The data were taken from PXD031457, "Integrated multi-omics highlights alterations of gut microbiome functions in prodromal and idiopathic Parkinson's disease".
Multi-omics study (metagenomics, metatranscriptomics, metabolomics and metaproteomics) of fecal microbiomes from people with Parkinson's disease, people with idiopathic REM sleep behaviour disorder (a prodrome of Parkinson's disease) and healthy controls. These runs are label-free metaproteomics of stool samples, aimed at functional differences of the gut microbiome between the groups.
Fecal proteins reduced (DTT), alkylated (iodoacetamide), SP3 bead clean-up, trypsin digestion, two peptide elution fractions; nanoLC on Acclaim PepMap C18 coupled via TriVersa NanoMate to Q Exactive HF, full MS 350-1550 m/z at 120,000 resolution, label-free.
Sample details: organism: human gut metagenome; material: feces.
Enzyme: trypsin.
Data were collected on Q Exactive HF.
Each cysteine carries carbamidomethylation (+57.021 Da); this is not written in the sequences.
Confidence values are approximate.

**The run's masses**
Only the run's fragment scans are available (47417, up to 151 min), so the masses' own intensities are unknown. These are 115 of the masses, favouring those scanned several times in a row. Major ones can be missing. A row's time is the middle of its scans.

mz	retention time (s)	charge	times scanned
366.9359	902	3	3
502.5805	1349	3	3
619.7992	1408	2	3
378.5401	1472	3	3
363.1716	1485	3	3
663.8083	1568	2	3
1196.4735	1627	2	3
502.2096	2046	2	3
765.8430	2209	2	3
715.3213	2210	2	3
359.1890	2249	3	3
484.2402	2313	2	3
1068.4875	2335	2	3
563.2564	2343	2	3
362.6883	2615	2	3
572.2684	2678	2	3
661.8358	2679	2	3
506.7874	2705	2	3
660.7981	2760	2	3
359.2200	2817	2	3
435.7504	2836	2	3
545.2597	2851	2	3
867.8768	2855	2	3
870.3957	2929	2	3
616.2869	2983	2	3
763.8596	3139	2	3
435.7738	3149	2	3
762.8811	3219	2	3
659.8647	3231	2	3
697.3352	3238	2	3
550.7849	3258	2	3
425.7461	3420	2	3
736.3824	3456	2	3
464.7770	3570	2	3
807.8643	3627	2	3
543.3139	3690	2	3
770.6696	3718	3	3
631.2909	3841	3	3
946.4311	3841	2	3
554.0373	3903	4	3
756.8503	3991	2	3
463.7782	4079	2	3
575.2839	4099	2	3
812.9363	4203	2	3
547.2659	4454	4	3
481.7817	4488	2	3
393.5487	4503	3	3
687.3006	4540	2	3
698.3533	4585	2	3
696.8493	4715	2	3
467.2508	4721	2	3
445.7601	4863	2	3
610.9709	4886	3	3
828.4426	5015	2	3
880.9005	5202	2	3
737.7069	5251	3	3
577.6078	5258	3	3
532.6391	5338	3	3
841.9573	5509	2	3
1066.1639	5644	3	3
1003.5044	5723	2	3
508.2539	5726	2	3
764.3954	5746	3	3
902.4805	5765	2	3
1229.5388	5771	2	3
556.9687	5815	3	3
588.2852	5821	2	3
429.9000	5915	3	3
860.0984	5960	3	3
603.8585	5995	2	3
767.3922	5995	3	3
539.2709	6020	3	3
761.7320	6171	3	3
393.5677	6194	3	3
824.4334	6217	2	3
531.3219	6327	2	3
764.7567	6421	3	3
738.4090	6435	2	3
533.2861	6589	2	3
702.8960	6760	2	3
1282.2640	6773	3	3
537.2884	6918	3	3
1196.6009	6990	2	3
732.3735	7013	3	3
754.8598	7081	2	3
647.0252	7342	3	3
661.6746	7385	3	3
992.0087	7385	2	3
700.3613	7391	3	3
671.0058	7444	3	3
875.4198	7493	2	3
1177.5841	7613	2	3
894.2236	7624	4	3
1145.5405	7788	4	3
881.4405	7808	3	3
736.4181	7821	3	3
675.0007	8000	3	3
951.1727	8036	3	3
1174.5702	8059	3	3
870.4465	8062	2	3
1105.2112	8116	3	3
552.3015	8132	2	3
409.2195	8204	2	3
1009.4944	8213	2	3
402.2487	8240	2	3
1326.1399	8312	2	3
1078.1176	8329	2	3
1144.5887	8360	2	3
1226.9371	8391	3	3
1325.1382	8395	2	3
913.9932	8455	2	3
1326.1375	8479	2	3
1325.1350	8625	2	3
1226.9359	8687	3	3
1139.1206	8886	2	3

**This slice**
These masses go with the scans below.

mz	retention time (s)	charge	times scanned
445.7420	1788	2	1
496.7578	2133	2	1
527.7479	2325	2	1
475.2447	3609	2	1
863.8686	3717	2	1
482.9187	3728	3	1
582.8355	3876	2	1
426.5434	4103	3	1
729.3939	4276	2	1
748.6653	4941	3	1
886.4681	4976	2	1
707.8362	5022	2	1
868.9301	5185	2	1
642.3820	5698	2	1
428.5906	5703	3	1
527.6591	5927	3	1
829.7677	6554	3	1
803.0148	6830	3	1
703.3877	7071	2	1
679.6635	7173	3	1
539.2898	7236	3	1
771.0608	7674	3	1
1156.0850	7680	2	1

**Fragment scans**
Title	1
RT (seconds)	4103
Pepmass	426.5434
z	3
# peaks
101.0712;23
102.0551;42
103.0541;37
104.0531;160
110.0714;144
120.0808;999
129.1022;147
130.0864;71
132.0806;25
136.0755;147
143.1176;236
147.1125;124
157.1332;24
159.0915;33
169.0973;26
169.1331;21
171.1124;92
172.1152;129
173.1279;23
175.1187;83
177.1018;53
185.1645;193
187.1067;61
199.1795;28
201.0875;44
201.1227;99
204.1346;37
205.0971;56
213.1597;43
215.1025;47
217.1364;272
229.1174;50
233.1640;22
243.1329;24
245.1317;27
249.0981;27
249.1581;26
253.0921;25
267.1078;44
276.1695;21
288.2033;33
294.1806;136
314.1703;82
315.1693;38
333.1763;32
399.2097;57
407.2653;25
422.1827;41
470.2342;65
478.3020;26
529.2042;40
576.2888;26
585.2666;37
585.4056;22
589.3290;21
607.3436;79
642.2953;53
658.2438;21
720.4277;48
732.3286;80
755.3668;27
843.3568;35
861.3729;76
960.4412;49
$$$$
Rank 1: FGIVEFDHEGK, 99%
Peak identities:
y1 147.1125
y2 204.1346
y3 333.1763
y4 470.2342
y5 585.2666
y6 732.3286
y7 861.3729
y8 960.4412
b2 205.0971
y1-H2O 129.1022
y1-NH3 130.0864
y2-NH3 187.1067
y3-H2O 315.1693
y7-H2O 843.3568
y7-H2O(2+) 422.1827
a2 177.1018
int(GI-CO) 143.1176
int(GI) 171.1124
int(IV-CO) 185.1645
int(VE-CO) 201.1227
int(IV) 213.1597
int(VE) 229.1174
int(HE-H2O) 249.0981
int(DH) 253.0921
int(HE) 267.1078
int(EFDH) 529.2042
imm E 102.0551
imm H 110.0714
imm F 120.0808

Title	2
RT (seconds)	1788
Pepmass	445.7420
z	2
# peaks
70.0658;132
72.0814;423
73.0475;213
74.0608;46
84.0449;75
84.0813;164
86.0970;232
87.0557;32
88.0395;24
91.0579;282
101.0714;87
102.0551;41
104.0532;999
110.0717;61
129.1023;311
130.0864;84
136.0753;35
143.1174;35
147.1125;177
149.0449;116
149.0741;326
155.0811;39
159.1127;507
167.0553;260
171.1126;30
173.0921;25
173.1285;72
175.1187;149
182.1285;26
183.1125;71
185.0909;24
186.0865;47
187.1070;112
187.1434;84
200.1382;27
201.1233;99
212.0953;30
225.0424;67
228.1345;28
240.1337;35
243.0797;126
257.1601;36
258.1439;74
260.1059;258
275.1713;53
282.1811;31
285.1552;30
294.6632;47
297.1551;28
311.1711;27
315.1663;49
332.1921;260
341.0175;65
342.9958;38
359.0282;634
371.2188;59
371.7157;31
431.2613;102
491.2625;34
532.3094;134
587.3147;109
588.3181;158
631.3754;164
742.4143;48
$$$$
Rank 1: MQVTVGQK, 99%
Peak identities:
y1 147.1125
y2 275.1713
y3 332.1921
y4 431.2613
y5 532.3094
y6 631.3754
b2 260.1059
y1-H2O 129.1023
y1-NH3 130.0864
y2-H2O 257.1601
y2-NH3 258.1439
y3-NH3 315.1663
y7-NH3 742.4143
y7-H2O(2+) 371.2188
b2-NH3 243.0797
int(VGQ) 285.1552
imm V 72.0814
imm T 74.0608
imm Q-NH3 84.0449
imm K-NH3 84.0813
imm Q 101.0714
imm M 104.0532

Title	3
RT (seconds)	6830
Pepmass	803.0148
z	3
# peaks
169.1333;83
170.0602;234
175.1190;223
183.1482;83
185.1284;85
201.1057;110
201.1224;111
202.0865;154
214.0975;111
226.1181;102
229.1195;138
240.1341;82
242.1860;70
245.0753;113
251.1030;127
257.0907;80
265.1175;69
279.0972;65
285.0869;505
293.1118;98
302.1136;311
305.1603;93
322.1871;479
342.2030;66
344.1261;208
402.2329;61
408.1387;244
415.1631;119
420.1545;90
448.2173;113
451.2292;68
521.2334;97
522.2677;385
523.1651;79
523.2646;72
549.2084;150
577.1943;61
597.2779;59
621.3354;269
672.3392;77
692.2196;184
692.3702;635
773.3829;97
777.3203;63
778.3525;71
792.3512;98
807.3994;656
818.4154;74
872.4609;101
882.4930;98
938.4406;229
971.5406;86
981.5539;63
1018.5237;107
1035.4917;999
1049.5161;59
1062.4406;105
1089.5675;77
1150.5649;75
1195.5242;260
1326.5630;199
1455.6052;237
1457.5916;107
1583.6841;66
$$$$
Rank 1: WDYEDLKEMCPMDAVAEFR isolated at M+2, 99%
Peak identities:
y1 175.1190
y2 322.1871
y3 451.2292
y3(2+) 226.1181
y4 522.2677
y5 621.3354
y6 692.3702
y7 807.3994
y8 938.4406
y9 1035.4917
y10 1195.5242
y11 1326.5630
y12 1455.6052
y13(2+) 792.3512
b2 302.1136
y2-NH3 305.1603
b8-NH3 1062.4406
int(DL-CO) 201.1224
int(DL) 229.1195
int(LK) 242.1860
int(ED) 245.0753
int(DY-CO) 251.1030
int(YE-CO) 265.1175
int(DY) 279.0972
int(YE) 293.1118
int(PMD) 344.1261
int(DYE) 408.1387
int(PMDA) 415.1631
int(DYED) 523.1651

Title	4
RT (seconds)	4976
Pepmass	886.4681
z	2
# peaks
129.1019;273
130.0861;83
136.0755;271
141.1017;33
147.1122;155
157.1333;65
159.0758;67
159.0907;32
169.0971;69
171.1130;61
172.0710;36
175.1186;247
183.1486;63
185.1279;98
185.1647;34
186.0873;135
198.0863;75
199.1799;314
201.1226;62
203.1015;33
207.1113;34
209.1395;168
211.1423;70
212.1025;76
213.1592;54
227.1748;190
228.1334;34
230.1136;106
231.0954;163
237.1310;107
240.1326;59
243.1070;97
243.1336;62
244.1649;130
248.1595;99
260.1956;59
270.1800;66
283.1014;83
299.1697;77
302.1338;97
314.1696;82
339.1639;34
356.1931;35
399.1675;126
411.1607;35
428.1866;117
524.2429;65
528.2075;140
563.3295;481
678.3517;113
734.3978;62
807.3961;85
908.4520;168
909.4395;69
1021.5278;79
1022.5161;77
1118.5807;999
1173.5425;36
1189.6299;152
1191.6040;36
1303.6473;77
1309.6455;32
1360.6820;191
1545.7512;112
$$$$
Rank 1: IIGQGNAPLTEDGAFIR, 99%
Peak identities:
y1 175.1186
y5 563.3295
y6 678.3517
y7 807.3961
y8 908.4520
y9 1021.5278
y10 1118.5807
y11 1189.6299
y12 1303.6473
y13 1360.6820
y15 1545.7512
b2 227.1748
b12-H2O 1191.6040
a2 199.1799
int(AP-CO) 141.1017
int(AP) 169.0971
int(IG) 171.1130
int(GN) 172.0710
int(PL-CO) 183.1486
int(GQ) 186.0873
int(TE-CO) 203.1015
int(PL) 211.1423
int(TE) 231.0954
int(GQG) 243.1070
int(IGQ) 299.1697
int(IGQG) 356.1931

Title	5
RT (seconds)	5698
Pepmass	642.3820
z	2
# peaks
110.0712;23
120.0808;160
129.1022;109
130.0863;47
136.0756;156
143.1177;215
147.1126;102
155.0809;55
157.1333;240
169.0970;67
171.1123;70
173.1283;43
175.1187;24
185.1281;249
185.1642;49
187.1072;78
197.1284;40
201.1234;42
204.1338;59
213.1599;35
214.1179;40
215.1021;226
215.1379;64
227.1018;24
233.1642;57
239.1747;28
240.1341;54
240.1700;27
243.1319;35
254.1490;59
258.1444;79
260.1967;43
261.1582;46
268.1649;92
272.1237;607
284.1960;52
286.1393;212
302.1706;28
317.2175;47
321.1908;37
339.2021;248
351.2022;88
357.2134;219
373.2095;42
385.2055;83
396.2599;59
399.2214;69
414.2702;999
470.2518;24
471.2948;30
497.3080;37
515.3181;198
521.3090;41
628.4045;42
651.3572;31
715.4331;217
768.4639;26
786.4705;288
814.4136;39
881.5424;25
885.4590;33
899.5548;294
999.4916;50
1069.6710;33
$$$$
Rank 1: VDGILASITPGLK, 99%
Peak identities:
y1 147.1126
y2 260.1967
y3 317.2175
y4 414.2702
y5 515.3181
y6 628.4045
y7 715.4331
y8 786.4705
y9 899.5548
b2 215.1021
b3 272.1237
b4 385.2055
y1-H2O 129.1022
y1-NH3 130.0863
y4-H2O 396.2599
y5-H2O 497.3080
y8-H2O 768.4639
y9-H2O 881.5424
a2 187.1072
a4 357.2134
int(GI-CO) 143.1177
int(PG) 155.0809
int(LA-CO) 157.1333
int(GI) 171.1123
int(SI-CO) 173.1283
int(LA) 185.1281
int(IT-H2O) 197.1284
int(SI) 201.1234
int(IT) 215.1379
int(PGL) 268.1649
int(GIL) 284.1960
int(DGI) 286.1393
int(SIT) 302.1706
int(ASIT) 373.2095
int(DGIL) 399.2214

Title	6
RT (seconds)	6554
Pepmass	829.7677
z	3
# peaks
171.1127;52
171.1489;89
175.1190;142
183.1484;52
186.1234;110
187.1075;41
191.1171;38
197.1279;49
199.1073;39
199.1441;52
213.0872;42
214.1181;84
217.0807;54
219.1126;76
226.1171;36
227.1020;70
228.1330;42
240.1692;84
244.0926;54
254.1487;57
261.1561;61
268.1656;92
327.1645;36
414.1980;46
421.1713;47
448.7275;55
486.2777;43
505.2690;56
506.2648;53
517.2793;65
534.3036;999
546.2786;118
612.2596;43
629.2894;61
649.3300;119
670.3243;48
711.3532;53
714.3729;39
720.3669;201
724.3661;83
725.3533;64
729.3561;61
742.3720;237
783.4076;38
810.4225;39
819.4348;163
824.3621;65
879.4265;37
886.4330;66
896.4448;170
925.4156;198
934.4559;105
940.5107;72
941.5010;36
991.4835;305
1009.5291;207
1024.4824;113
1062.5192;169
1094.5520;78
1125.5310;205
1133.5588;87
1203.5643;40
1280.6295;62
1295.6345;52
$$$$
Rank 1: VVPGTASTNLPGIFAAGDVADPVYR, 99%
Peak identities:
y1 175.1190
y4 534.3036
y5 649.3300
y6 720.3669
y7 819.4348
y8 934.4559
y9 991.4835
y10 1062.5192
y11 1133.5588
y12 1280.6295
b2 199.1441
b10 940.5107
y4-NH3 517.2793
a2 171.1489
int(GI) 171.1127
int(FA-CO) 191.1171
int(VP) 197.1279
int(DP) 213.0872
int(FA) 219.1126
int(NL) 228.1330
int(AGD) 244.0926
int(VPG) 254.1487
int(LPG) 268.1656
int(PGTA) 327.1645
int(PGTAS) 414.1980
Probably co-isolated: TDFGLTVTYDWNAR, 2+, precursor 829.89. Ions: b2 217.0807, b4 421.1713, y4 546.2786, y7 925.4156, y8 1024.4824, y9 1125.5310, y11 1295.6345

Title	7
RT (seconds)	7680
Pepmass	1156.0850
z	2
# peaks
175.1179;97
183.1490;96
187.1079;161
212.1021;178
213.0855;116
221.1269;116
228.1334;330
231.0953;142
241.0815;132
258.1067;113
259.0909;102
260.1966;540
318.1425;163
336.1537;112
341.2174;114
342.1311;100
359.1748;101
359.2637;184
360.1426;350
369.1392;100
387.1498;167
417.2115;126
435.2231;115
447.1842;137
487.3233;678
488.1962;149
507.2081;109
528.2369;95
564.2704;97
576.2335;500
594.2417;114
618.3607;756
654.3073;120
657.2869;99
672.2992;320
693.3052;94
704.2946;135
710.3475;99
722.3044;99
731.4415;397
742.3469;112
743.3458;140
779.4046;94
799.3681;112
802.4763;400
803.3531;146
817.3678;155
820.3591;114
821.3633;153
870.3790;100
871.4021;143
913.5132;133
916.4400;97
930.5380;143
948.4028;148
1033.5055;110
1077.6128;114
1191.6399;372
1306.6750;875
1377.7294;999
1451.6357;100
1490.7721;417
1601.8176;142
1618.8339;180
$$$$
Rank 1: VSFTEEQLADNFQALMGAVIK, 99%
Peak identities:
y2 260.1966
y3 359.2637
y5 487.3233
y6 618.3607
y7 731.4415
y8 802.4763
y9 930.5380
y10 1077.6128
y11 1191.6399
y12 1306.6750
y13 1377.7294
y14 1490.7721
y15 1618.8339
b2 187.1079
b4 435.2231
b5 564.2704
b6 693.3052
b7 821.3633
y9-NH3 913.5132
y15-NH3 1601.8176
b4-H2O 417.2115
b7-H2O 803.3531
b8-H2O 916.4400
int(TE-H2O) 213.0855
int(GAV) 228.1334
int(TE) 231.0953
int(EE-H2O) 241.0815
int(EQ) 258.1067
int(EE) 259.0909
int(SFT-H2O) 318.1425
int(SFT) 336.1537
int(GAVI) 341.2174
int(MGAV) 359.1748
int(EEQ-H2O) 369.1392
int(EEQ) 387.1498
int(TEEQ) 488.1962
int(FTEE) 507.2081

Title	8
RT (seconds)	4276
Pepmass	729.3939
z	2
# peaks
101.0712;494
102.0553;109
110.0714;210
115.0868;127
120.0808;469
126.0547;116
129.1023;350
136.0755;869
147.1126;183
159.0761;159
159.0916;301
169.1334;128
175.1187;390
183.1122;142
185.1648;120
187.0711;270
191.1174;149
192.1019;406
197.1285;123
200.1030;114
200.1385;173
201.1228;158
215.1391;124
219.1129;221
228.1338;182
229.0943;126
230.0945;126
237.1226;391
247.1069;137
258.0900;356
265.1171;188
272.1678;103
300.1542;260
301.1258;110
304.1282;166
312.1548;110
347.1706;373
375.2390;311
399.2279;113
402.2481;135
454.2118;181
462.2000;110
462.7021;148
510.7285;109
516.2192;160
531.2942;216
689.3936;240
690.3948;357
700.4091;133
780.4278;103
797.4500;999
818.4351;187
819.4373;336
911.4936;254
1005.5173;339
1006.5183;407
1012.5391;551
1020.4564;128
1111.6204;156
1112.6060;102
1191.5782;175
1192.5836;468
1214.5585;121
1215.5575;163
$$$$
Rank 1: FAQVTNPPIDSIR, 99%
Peak identities:
y1 175.1187
y3 375.2390
y7 797.4500
y7(2+) 399.2279
y8 911.4936
y9 1012.5391
y10 1111.6204
b2 219.1129
b3 347.1706
y7-NH3 780.4278
a2 191.1174
imm Q 101.0712
imm F 120.0808

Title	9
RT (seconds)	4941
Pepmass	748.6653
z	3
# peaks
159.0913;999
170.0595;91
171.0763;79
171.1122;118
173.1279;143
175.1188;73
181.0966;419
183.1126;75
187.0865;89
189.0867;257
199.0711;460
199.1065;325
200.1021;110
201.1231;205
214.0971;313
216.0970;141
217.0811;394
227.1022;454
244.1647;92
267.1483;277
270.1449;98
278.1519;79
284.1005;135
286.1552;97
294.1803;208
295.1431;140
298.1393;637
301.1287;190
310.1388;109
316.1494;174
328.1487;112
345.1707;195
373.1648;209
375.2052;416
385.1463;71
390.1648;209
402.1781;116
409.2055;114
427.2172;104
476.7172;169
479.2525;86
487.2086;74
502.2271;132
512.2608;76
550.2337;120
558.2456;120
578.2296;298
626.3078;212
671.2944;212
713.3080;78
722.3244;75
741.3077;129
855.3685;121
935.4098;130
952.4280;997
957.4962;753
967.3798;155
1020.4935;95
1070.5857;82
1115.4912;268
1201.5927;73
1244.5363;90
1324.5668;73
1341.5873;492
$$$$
Rank 1: DTVWWNTPEYPNDNHPMK, 99%
Peak identities:
y2 278.1519
y3 375.2052
y4 512.2608
y5 626.3078
y7 855.3685
y8 952.4280
y8(2+) 476.7172
y9 1115.4912
y9(2+) 558.2456
y10 1244.5363
y11 1341.5873
y11(2+) 671.2944
b2 217.0811
b3 316.1494
b4 502.2271
y11-NH3 1324.5668
y12-NH3(2+) 713.3080
b2-H2O 199.0711
b3-H2O 298.1393
a2 189.0867
int(TP-CO) 171.1122
int(TV-CO) 173.1279
int(TP-H2O) 181.0966
int(TV-H2O) 183.1126
int(TP) 199.1065
int(TV) 201.1231
int(NT) 216.0970
int(PE) 227.1022
int(VW) 286.1552
int(WN) 301.1287
int(TPE-H2O) 310.1388
int(TPE) 328.1487
int(WW-CO) 345.1707
int(WW) 373.1648
int(PEY) 390.1648
int(WNT) 402.1781
int(WWN) 487.2086
int(PNDNH) 578.2296
imm W 159.0913

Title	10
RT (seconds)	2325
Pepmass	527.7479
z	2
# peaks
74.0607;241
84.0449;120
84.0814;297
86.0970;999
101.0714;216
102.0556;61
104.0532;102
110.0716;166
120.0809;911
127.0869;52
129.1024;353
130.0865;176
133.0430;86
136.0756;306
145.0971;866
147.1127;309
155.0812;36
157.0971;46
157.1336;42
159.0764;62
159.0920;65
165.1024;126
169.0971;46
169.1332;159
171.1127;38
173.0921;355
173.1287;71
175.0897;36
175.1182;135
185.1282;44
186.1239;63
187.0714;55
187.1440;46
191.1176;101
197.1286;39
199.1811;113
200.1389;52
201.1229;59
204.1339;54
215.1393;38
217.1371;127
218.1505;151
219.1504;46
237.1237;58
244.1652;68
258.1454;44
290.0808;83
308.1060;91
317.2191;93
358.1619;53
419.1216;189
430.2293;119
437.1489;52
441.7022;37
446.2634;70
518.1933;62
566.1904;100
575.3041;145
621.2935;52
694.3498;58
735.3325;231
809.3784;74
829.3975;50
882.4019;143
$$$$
Rank 1: TAFCEEVAK, 99%
Peak identities:
y1 147.1127
y2 218.1505
y3 317.2191
y4 446.2634
y5 575.3041
y6 735.3325
y7 882.4019
y7(2+) 441.7022
b2 173.0921
y1-H2O 129.1024
y1-NH3 130.0865
y2-H2O 200.1389
y2-NH3 201.1229
b2-H2O 155.0812
a1 74.0607
a2 145.0971
int(VA) 171.1127
int(CE) 290.0808
int(FC) 308.1060
int(EEV) 358.1619
int(CEE) 419.1216
int(FCE) 437.1489
int(CEEV) 518.1933
int(FCEE) 566.1904
imm E-H2O 84.0449
imm K-NH3 84.0814
imm E 102.0556
imm F 120.0809
imm C(cam) 133.0430

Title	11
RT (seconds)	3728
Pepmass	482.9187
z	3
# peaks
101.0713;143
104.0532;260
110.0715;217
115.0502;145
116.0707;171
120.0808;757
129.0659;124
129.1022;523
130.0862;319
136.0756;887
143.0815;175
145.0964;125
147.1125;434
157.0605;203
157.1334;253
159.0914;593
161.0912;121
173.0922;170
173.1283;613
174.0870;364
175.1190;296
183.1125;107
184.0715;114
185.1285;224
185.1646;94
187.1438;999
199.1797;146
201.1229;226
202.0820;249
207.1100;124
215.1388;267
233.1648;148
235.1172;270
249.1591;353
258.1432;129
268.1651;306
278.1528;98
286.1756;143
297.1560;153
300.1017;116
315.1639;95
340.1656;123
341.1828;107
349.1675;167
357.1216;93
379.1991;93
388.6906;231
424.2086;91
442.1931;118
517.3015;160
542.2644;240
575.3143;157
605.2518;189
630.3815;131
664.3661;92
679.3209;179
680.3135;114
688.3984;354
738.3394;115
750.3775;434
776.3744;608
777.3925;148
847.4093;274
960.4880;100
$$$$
Rank 1: NSIATIAPHYTMK, 99%
Peak identities:
y1 147.1125
y2 278.1528
y3 379.1991
y4 542.2644
y5 679.3209
y5(2+) 340.1656
y6 776.3744
y6(2+) 388.6906
y7 847.4093
y7(2+) 424.2086
y8 960.4880
b2 202.0820
b3 315.1639
y1-H2O 129.1022
y1-NH3 130.0862
b2-H2O 184.0715
b3-H2O 297.1560
a2 174.0870
int(IAT-H2O) 268.1651
int(IAT) 286.1756
imm M 104.0532
imm H 110.0715
imm Y 136.0756

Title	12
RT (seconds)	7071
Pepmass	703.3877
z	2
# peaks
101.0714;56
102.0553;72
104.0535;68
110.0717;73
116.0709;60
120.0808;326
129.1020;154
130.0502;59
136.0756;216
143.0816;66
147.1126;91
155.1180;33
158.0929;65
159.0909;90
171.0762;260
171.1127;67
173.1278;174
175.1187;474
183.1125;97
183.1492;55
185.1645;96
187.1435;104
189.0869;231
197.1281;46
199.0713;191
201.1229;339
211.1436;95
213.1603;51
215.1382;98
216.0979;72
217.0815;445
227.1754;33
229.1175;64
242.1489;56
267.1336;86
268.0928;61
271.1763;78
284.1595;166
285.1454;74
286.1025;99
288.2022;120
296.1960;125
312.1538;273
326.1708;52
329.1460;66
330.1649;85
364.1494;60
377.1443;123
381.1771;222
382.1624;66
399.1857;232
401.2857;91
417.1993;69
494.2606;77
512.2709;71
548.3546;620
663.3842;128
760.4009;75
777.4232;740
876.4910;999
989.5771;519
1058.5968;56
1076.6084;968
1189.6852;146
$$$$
Rank 1: N(deam)TLSLVNDFIIR, 98%
Peak identities:
y1 175.1187
y2 288.2022
y3 401.2857
y4 548.3546
y5 663.3842
y6 777.4232
y7 876.4910
y8 989.5771
y9 1076.6084
y10 1189.6852
b2 217.0815
b3 330.1649
b4 417.1993
y1-NH3 158.0929
y2-NH3 271.1763
y6-NH3 760.4009
y9-H2O 1058.5968
b2-H2O 199.0713
b3-H2O 312.1538
b4-H2O 399.1857
b5-H2O 512.2709
a2 189.0869
int(LS-CO) 173.1278
int(LS-H2O) 183.1125
int(LV-CO) 185.1645
int(TL-CO) 187.1435
int(TL-H2O) 197.1281
int(LS) 201.1229
int(LV) 213.1603
int(TL) 215.1382
int(II) 227.1754
int(VND) 329.1460
int(NDF) 377.1443
imm F 120.0808

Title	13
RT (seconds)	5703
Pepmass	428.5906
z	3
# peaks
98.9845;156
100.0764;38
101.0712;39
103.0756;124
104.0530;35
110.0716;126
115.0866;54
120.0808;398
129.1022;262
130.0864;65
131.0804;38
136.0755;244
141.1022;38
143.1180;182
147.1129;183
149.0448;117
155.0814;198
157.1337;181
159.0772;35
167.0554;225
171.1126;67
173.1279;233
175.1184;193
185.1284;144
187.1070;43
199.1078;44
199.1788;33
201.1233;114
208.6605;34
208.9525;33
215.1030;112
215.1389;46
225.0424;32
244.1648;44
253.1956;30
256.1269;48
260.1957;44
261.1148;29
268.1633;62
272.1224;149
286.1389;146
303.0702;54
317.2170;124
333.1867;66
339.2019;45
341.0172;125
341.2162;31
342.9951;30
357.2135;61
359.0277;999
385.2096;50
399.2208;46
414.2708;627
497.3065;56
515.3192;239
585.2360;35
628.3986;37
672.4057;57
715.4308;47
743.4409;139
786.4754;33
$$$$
The same neutral mass as scan 5, in a different charge state and at about the same time. Recurring here: that scan's y1, y2, y3, y4, y5, y6, y7 and y8.
Rank 1: VDGILASITPGLK, 99%
Peak identities:
y1 147.1129
y2 260.1957
y3 317.2170
y4 414.2708
y5 515.3192
y6 628.3986
y7 715.4308
y8 786.4754
b2 215.1030
b3 272.1224
b4 385.2096
y1-H2O 129.1022
y1-NH3 130.0864
y5-H2O 497.3065
a2 187.1070
a4 357.2135
int(TPG) 256.1269
int(PGL) 268.1633
int(DGI) 286.1389
int(DGIL) 399.2208

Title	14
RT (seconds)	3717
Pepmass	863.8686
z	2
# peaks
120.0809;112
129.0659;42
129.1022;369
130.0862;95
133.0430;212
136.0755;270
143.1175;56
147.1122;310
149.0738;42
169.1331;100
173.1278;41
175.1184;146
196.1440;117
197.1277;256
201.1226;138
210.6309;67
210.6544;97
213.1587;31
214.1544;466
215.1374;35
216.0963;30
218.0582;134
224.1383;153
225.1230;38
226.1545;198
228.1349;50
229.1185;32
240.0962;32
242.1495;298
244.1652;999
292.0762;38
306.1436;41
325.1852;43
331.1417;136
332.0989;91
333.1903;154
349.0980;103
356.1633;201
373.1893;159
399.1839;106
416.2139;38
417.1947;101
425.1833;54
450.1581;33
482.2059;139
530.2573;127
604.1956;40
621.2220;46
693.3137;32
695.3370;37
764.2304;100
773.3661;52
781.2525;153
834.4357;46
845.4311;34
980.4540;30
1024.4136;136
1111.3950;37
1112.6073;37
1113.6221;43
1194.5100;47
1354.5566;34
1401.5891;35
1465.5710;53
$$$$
Rank 1: none found

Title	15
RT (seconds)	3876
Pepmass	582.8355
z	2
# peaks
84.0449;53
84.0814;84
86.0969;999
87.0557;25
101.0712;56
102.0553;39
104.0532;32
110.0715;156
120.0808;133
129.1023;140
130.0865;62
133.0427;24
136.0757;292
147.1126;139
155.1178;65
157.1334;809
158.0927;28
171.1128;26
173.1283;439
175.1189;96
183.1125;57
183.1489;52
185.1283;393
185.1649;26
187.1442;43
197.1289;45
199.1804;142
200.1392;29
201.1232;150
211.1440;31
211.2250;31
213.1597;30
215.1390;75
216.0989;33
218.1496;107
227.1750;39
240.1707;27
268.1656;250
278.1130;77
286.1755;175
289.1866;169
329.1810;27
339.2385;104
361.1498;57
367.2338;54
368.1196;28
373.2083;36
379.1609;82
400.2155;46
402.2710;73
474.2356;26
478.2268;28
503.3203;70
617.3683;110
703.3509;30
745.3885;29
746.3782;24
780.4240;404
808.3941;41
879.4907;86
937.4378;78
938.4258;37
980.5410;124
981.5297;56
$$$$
Rank 1: ALTVYNTLAAK, 99%
Peak identities:
y1 147.1126
y2 218.1496
y3 289.1866
y4 402.2710
y5 503.3203
y7 780.4240
y8 879.4907
y9 980.5410
b2 185.1283
b3 286.1755
y1-H2O 129.1023
y1-NH3 130.0865
y2-H2O 200.1392
y2-NH3 201.1232
b3-H2O 268.1656
b4-H2O 367.2338
b7-H2O 745.3885
b7-NH3 746.3782
a2 157.1334
int(LT-CO) 187.1442
int(LT-H2O) 197.1289
int(LT) 215.1390
int(NT) 216.0989
int(YN) 278.1130
int(NTL) 329.1810
int(YNT-H2O) 361.1498
int(YNT) 379.1609
int(NTLA) 400.2155
int(TVYN) 478.2268
imm K-NH3 84.0814
imm L/I 86.0969
imm N 87.0557
imm Y 136.0757

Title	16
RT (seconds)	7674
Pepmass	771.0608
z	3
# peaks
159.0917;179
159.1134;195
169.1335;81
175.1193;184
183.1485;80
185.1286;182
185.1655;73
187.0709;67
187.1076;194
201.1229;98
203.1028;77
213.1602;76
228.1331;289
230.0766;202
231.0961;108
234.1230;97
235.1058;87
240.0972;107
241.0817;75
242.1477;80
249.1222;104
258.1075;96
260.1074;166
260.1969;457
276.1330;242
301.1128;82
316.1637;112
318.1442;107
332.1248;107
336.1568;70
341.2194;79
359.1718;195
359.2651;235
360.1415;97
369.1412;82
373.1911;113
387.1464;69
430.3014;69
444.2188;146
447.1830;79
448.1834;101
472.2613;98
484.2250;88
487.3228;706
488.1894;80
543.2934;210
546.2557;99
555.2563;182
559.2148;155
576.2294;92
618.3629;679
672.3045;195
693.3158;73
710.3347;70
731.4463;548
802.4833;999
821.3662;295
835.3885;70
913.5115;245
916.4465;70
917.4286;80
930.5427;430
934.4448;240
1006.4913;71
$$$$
The same neutral mass as scan 7, at another charge and at about the same time. The peaks in common include that scan's b7, y2, y3, y5, y6, y7, y8 and y9.
Rank 1: VSFTEEQLADNFQALMGAVIK, 99%
Peak identities:
y2 260.1969
y3 359.2651
y4 430.3014
y5 487.3228
y6 618.3629
y7 731.4463
y8 802.4833
y9 930.5427
b2 187.1076
b7 821.3662
b8 934.4448
y9-NH3 913.5115
b3-H2O 316.1637
b5-H2O 546.2557
b8-H2O 916.4465
b8-NH3 917.4286
a2 159.1134
int(LA) 185.1286
int(VI-CO) 185.1655
int(AD) 187.0709
int(TE-CO) 203.1028
int(VI) 213.1602
int(GAV) 228.1331
int(DN) 230.0766
int(TE) 231.0961
int(SF) 235.1058
int(EQ-H2O) 240.0972
int(QL) 242.1477
int(FT) 249.1222
int(EQ) 258.1075
int(MGA) 260.1074
int(FQ) 276.1330
int(ADN) 301.1128
int(SFT-H2O) 318.1442
int(SFT) 336.1568
int(GAVI) 341.2194
int(MGAV) 359.1718
int(TEE) 360.1415
int(ALMG) 373.1911
int(ADNF) 448.1834

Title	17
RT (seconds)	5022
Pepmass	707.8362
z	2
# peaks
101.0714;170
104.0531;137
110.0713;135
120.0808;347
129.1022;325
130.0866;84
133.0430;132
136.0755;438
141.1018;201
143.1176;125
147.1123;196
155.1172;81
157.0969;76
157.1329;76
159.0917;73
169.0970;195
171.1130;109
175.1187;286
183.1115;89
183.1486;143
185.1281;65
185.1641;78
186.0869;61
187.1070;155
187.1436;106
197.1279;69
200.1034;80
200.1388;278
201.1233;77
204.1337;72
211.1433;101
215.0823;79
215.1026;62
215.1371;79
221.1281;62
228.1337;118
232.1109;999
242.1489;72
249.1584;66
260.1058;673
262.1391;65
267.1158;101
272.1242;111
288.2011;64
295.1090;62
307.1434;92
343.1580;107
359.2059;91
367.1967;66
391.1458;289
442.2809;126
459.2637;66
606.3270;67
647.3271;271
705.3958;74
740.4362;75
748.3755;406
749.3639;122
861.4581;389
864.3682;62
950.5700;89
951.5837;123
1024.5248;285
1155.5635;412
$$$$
Rank 1: CVMYLTGMGNIR, 99%
Peak identities:
y1 175.1187
y2 288.2011
y4 459.2637
y6 647.3271
y7 748.3755
y8 861.4581
y9 1024.5248
y10 1155.5635
b2 260.1058
b3 391.1458
a1 133.0430
a2 232.1109
int(LT-CO) 187.1436
int(LT-H2O) 197.1279
int(NI-CO) 200.1388
int(LT) 215.1371
int(NI) 228.1337
int(MY-CO) 267.1158
int(MY) 295.1090
imm M 104.0531
imm Y 136.0755

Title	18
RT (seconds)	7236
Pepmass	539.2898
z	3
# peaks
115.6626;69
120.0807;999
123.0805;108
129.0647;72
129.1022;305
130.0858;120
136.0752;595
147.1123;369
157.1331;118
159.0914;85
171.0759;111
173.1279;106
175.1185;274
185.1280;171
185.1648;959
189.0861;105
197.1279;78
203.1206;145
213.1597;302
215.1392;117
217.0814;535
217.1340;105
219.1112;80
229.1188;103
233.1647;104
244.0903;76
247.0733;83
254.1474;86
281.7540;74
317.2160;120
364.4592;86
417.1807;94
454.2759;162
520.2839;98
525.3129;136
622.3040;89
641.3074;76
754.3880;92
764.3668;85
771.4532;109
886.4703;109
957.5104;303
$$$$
Rank 1: VLTDMVADFVAHIGK, 99%
Peak identities:
y1 147.1123
y3 317.2160
y4 454.2759
y5 525.3129
y7 771.4532
y8 886.4703
y9 957.5104
b2 213.1597
y1-H2O 129.1022
y1-NH3 130.0858
y10-NH3(2+) 520.2839
b12-H2O(2+) 641.3074
a2 185.1648
int(TD-CO) 189.0861
int(LT-H2O) 197.1279
int(LT) 215.1392
int(TD) 217.0814
int(DM) 247.0733
int(DMVA) 417.1807
imm F 120.0807

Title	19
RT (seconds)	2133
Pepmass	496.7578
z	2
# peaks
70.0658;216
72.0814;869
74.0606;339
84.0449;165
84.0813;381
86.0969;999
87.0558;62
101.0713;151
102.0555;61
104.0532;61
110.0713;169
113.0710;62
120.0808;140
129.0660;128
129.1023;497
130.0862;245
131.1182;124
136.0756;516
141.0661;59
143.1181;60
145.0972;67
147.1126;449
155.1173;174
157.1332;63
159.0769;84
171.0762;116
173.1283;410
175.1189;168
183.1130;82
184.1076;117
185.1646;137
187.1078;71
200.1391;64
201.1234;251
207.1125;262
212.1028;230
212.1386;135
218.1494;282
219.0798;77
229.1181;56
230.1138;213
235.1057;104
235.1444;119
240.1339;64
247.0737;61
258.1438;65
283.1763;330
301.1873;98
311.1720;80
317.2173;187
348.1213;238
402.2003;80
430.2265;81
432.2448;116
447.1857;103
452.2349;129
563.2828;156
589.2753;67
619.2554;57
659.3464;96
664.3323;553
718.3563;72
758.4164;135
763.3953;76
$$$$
Rank 1: AGTVTMDVAK, 99%
Peak identities:
y1 147.1126
y2 218.1494
y3 317.2173
y4 432.2448
y5 563.2828
y6 664.3323
y7 763.3953
b2 129.0660
b3 230.1138
b5 430.2265
y1-H2O 129.1023
y1-NH3 130.0862
y2-H2O 200.1391
y2-NH3 201.1234
y9-H2O(2+) 452.2349
b3-H2O 212.1028
b4-H2O 311.1720
a2 101.0713
int(GTV-H2O) 240.1339
int(GTV) 258.1438
int(TMD) 348.1213
imm V 72.0814
imm T 74.0606
imm K-NH3 84.0813
imm M 104.0532

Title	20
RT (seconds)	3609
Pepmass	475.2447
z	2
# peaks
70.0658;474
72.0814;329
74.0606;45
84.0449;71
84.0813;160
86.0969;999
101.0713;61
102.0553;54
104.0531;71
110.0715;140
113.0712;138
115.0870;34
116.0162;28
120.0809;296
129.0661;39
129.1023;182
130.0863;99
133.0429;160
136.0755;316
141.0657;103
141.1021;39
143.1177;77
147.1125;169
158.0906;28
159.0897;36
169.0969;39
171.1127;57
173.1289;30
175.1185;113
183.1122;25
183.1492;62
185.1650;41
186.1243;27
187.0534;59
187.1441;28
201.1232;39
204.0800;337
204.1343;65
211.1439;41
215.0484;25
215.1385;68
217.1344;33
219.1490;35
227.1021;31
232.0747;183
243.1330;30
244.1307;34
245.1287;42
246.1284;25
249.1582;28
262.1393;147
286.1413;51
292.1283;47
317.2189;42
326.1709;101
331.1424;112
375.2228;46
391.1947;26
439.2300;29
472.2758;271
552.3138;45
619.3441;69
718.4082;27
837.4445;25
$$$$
Rank 1: CAVFPLDK, 99%
Peak identities:
y1 147.1125
y2 262.1393
y3 375.2228
y4 472.2758
y5 619.3441
y6 718.4082
b2 232.0747
b3 331.1424
y1-H2O 129.1023
y1-NH3 130.0863
y2-H2O 244.1307
a1 133.0429
a2 204.0800
int(AV-CO) 143.1177
int(AV) 171.1127
int(PL-CO) 183.1492
int(PL) 211.1439
int(FP-CO) 217.1344
int(FP) 245.1287
int(PLD) 326.1709
imm P 70.0658
imm V 72.0814
imm K-NH3 84.0813
imm L/I 86.0969
imm F 120.0809

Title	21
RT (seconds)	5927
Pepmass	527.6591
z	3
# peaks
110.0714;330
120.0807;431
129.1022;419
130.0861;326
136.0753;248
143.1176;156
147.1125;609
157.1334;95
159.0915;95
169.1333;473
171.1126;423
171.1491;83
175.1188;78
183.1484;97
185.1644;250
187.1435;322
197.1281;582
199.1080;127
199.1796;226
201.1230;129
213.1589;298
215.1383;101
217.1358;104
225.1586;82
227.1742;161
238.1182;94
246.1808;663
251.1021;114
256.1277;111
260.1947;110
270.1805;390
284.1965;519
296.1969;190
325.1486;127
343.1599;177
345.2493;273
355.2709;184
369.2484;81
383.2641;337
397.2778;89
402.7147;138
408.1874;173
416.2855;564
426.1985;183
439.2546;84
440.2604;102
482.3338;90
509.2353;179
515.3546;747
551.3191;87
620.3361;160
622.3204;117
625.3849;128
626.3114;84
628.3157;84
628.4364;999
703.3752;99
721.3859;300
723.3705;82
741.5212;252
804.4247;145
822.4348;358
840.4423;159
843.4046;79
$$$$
Rank 1: VPVPTGSTTILVAVVK, 99%
Peak identities:
y1 147.1125
y2 246.1808
y3 345.2493
y4 416.2855
y5 515.3546
y6 628.4364
y7 741.5212
b2 197.1281
b3 296.1969
b6 551.3191
b9 840.4423
y1-H2O 129.1022
y1-NH3 130.0861
b7-H2O 620.3361
b8-H2O 721.3859
b9-H2O 822.4348
a2 169.1333
int(VA-CO) 143.1176
int(VA) 171.1126
int(LV-CO) 185.1644
int(TI-CO) 187.1435
int(PT) 199.1080
int(IL-CO) 199.1796
int(LV) 213.1589
int(TI) 215.1383
int(IL) 227.1742
int(PTG-H2O) 238.1182
int(PTG) 256.1277
int(VAV) 270.1805
int(LVA) 284.1965
int(PTGS) 343.1599
int(VAVV) 369.2484
int(LVAV) 383.2641
int(ILVA) 397.2778

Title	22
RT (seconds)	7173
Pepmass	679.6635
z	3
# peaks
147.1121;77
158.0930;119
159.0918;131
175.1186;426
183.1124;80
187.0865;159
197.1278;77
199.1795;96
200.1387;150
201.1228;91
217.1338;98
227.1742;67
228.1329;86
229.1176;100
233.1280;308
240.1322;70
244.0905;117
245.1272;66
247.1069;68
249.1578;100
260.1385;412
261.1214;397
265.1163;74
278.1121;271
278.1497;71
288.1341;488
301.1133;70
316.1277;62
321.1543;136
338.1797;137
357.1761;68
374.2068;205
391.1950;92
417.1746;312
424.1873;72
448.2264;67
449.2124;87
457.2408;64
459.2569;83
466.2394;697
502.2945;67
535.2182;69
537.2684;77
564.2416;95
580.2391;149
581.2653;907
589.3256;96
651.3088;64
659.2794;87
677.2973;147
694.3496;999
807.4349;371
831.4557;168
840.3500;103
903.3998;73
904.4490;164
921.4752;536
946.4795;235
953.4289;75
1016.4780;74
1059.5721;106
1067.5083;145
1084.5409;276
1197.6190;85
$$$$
Rank 1: TWEYPYLYNLIDQYR, 99%
Peak identities:
y1 175.1186
y2 338.1797
y3 466.2394
y4 581.2653
y5 694.3496
y6 807.4349
y7 921.4752
y8 1084.5409
y9 1197.6190
b2 288.1341
b3 417.1746
b4 580.2391
b5 677.2973
b6 840.3500
b7 953.4289
y1-NH3 158.0930
y2-NH3 321.1543
y3-H2O 448.2264
y3-NH3 449.2124
y4-NH3 564.2416
y7-NH3 904.4490
y8-NH3 1067.5083
b5-H2O 659.2794
a2 260.1385
int(LI-CO) 199.1795
int(NL-CO) 200.1387
int(ID-CO) 201.1228
int(LI) 227.1742
int(NL) 228.1329
int(ID) 229.1176
int(YP-CO) 233.1280
int(DQ) 244.0905
int(YP) 261.1214
int(YN) 278.1121
int(WE) 316.1277
int(IDQ) 357.1761
int(PYL) 374.2068
int(LYN) 391.1950
int(YPY) 424.1873
int(YPYL) 537.2684
int(PYLYN) 651.3088
imm W 159.0918

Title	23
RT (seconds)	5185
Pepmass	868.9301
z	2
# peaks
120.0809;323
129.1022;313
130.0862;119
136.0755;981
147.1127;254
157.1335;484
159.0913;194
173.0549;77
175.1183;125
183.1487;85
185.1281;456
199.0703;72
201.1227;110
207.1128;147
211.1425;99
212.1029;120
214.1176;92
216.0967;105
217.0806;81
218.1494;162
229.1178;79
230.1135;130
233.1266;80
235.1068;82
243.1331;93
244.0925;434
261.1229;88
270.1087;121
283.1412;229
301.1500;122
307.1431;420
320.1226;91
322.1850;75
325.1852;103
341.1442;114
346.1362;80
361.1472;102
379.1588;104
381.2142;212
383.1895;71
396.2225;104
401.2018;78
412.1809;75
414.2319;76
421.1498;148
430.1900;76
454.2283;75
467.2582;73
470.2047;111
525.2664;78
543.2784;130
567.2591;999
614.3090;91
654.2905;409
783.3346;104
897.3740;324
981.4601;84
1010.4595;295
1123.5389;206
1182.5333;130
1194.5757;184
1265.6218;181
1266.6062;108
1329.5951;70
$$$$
Rank 1: ALESAAALLNESPYCK, 99%
Peak identities:
y1 147.1127
y2 307.1431
y3 470.2047
y4 567.2591
y5 654.2905
y6 783.3346
y7 897.3740
y8 1010.4595
y9 1123.5389
y10 1194.5757
y11 1265.6218
b2 185.1281
b4 401.2018
b6 543.2784
b7 614.3090
y1-H2O 129.1022
y1-NH3 130.0862
b4-H2O 383.1895
b5-H2O 454.2283
b6-H2O 525.2664
a2 157.1335
int(ES-H2O) 199.0703
int(SAA-H2O) 212.1029
int(AAA) 214.1176
int(NE-CO) 216.0967
int(ES) 217.0806
int(SAA) 230.1135
int(PY-CO) 233.1266
int(LE) 243.1331
int(NE) 244.0925
int(PY) 261.1229
int(SAAA) 301.1500
int(PYC) 421.1498
imm Y 136.0755

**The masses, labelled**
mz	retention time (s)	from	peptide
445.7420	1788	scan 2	MQVTVGQK
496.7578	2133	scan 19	AGTVTMDVAK
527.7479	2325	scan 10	TAFCEEVAK
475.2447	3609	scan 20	CAVFPLDK
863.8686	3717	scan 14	unlabelled
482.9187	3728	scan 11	NSIATIAPHYTMK
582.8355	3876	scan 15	ALTVYNTLAAK
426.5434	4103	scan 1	FGIVEFDHEGK
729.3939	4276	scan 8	FAQVTNPPIDSIR
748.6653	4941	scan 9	DTVWWNTPEYPNDNHPMK
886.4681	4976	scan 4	IIGQGNAPLTEDGAFIR
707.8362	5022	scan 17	CVMYLTGMGNIR
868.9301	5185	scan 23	ALESAAALLNESPYCK
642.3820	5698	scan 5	VDGILASITPGLK
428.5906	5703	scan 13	VDGILASITPGLK
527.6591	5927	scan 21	VPVPTGSTTILVAVVK
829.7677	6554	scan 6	VVPGTASTNLPGIFAAGDVADPVYR
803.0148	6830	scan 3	WDYEDLKEMCPMDAVAEFR isolated at M+2
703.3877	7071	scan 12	N(deam)TLSLVNDFIIR
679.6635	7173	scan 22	TWEYPYLYNLIDQYR
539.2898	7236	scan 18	VLTDMVADFVAHIGK
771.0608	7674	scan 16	VSFTEEQLADNFQALMGAVIK
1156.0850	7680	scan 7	VSFTEEQLADNFQALMGAVIK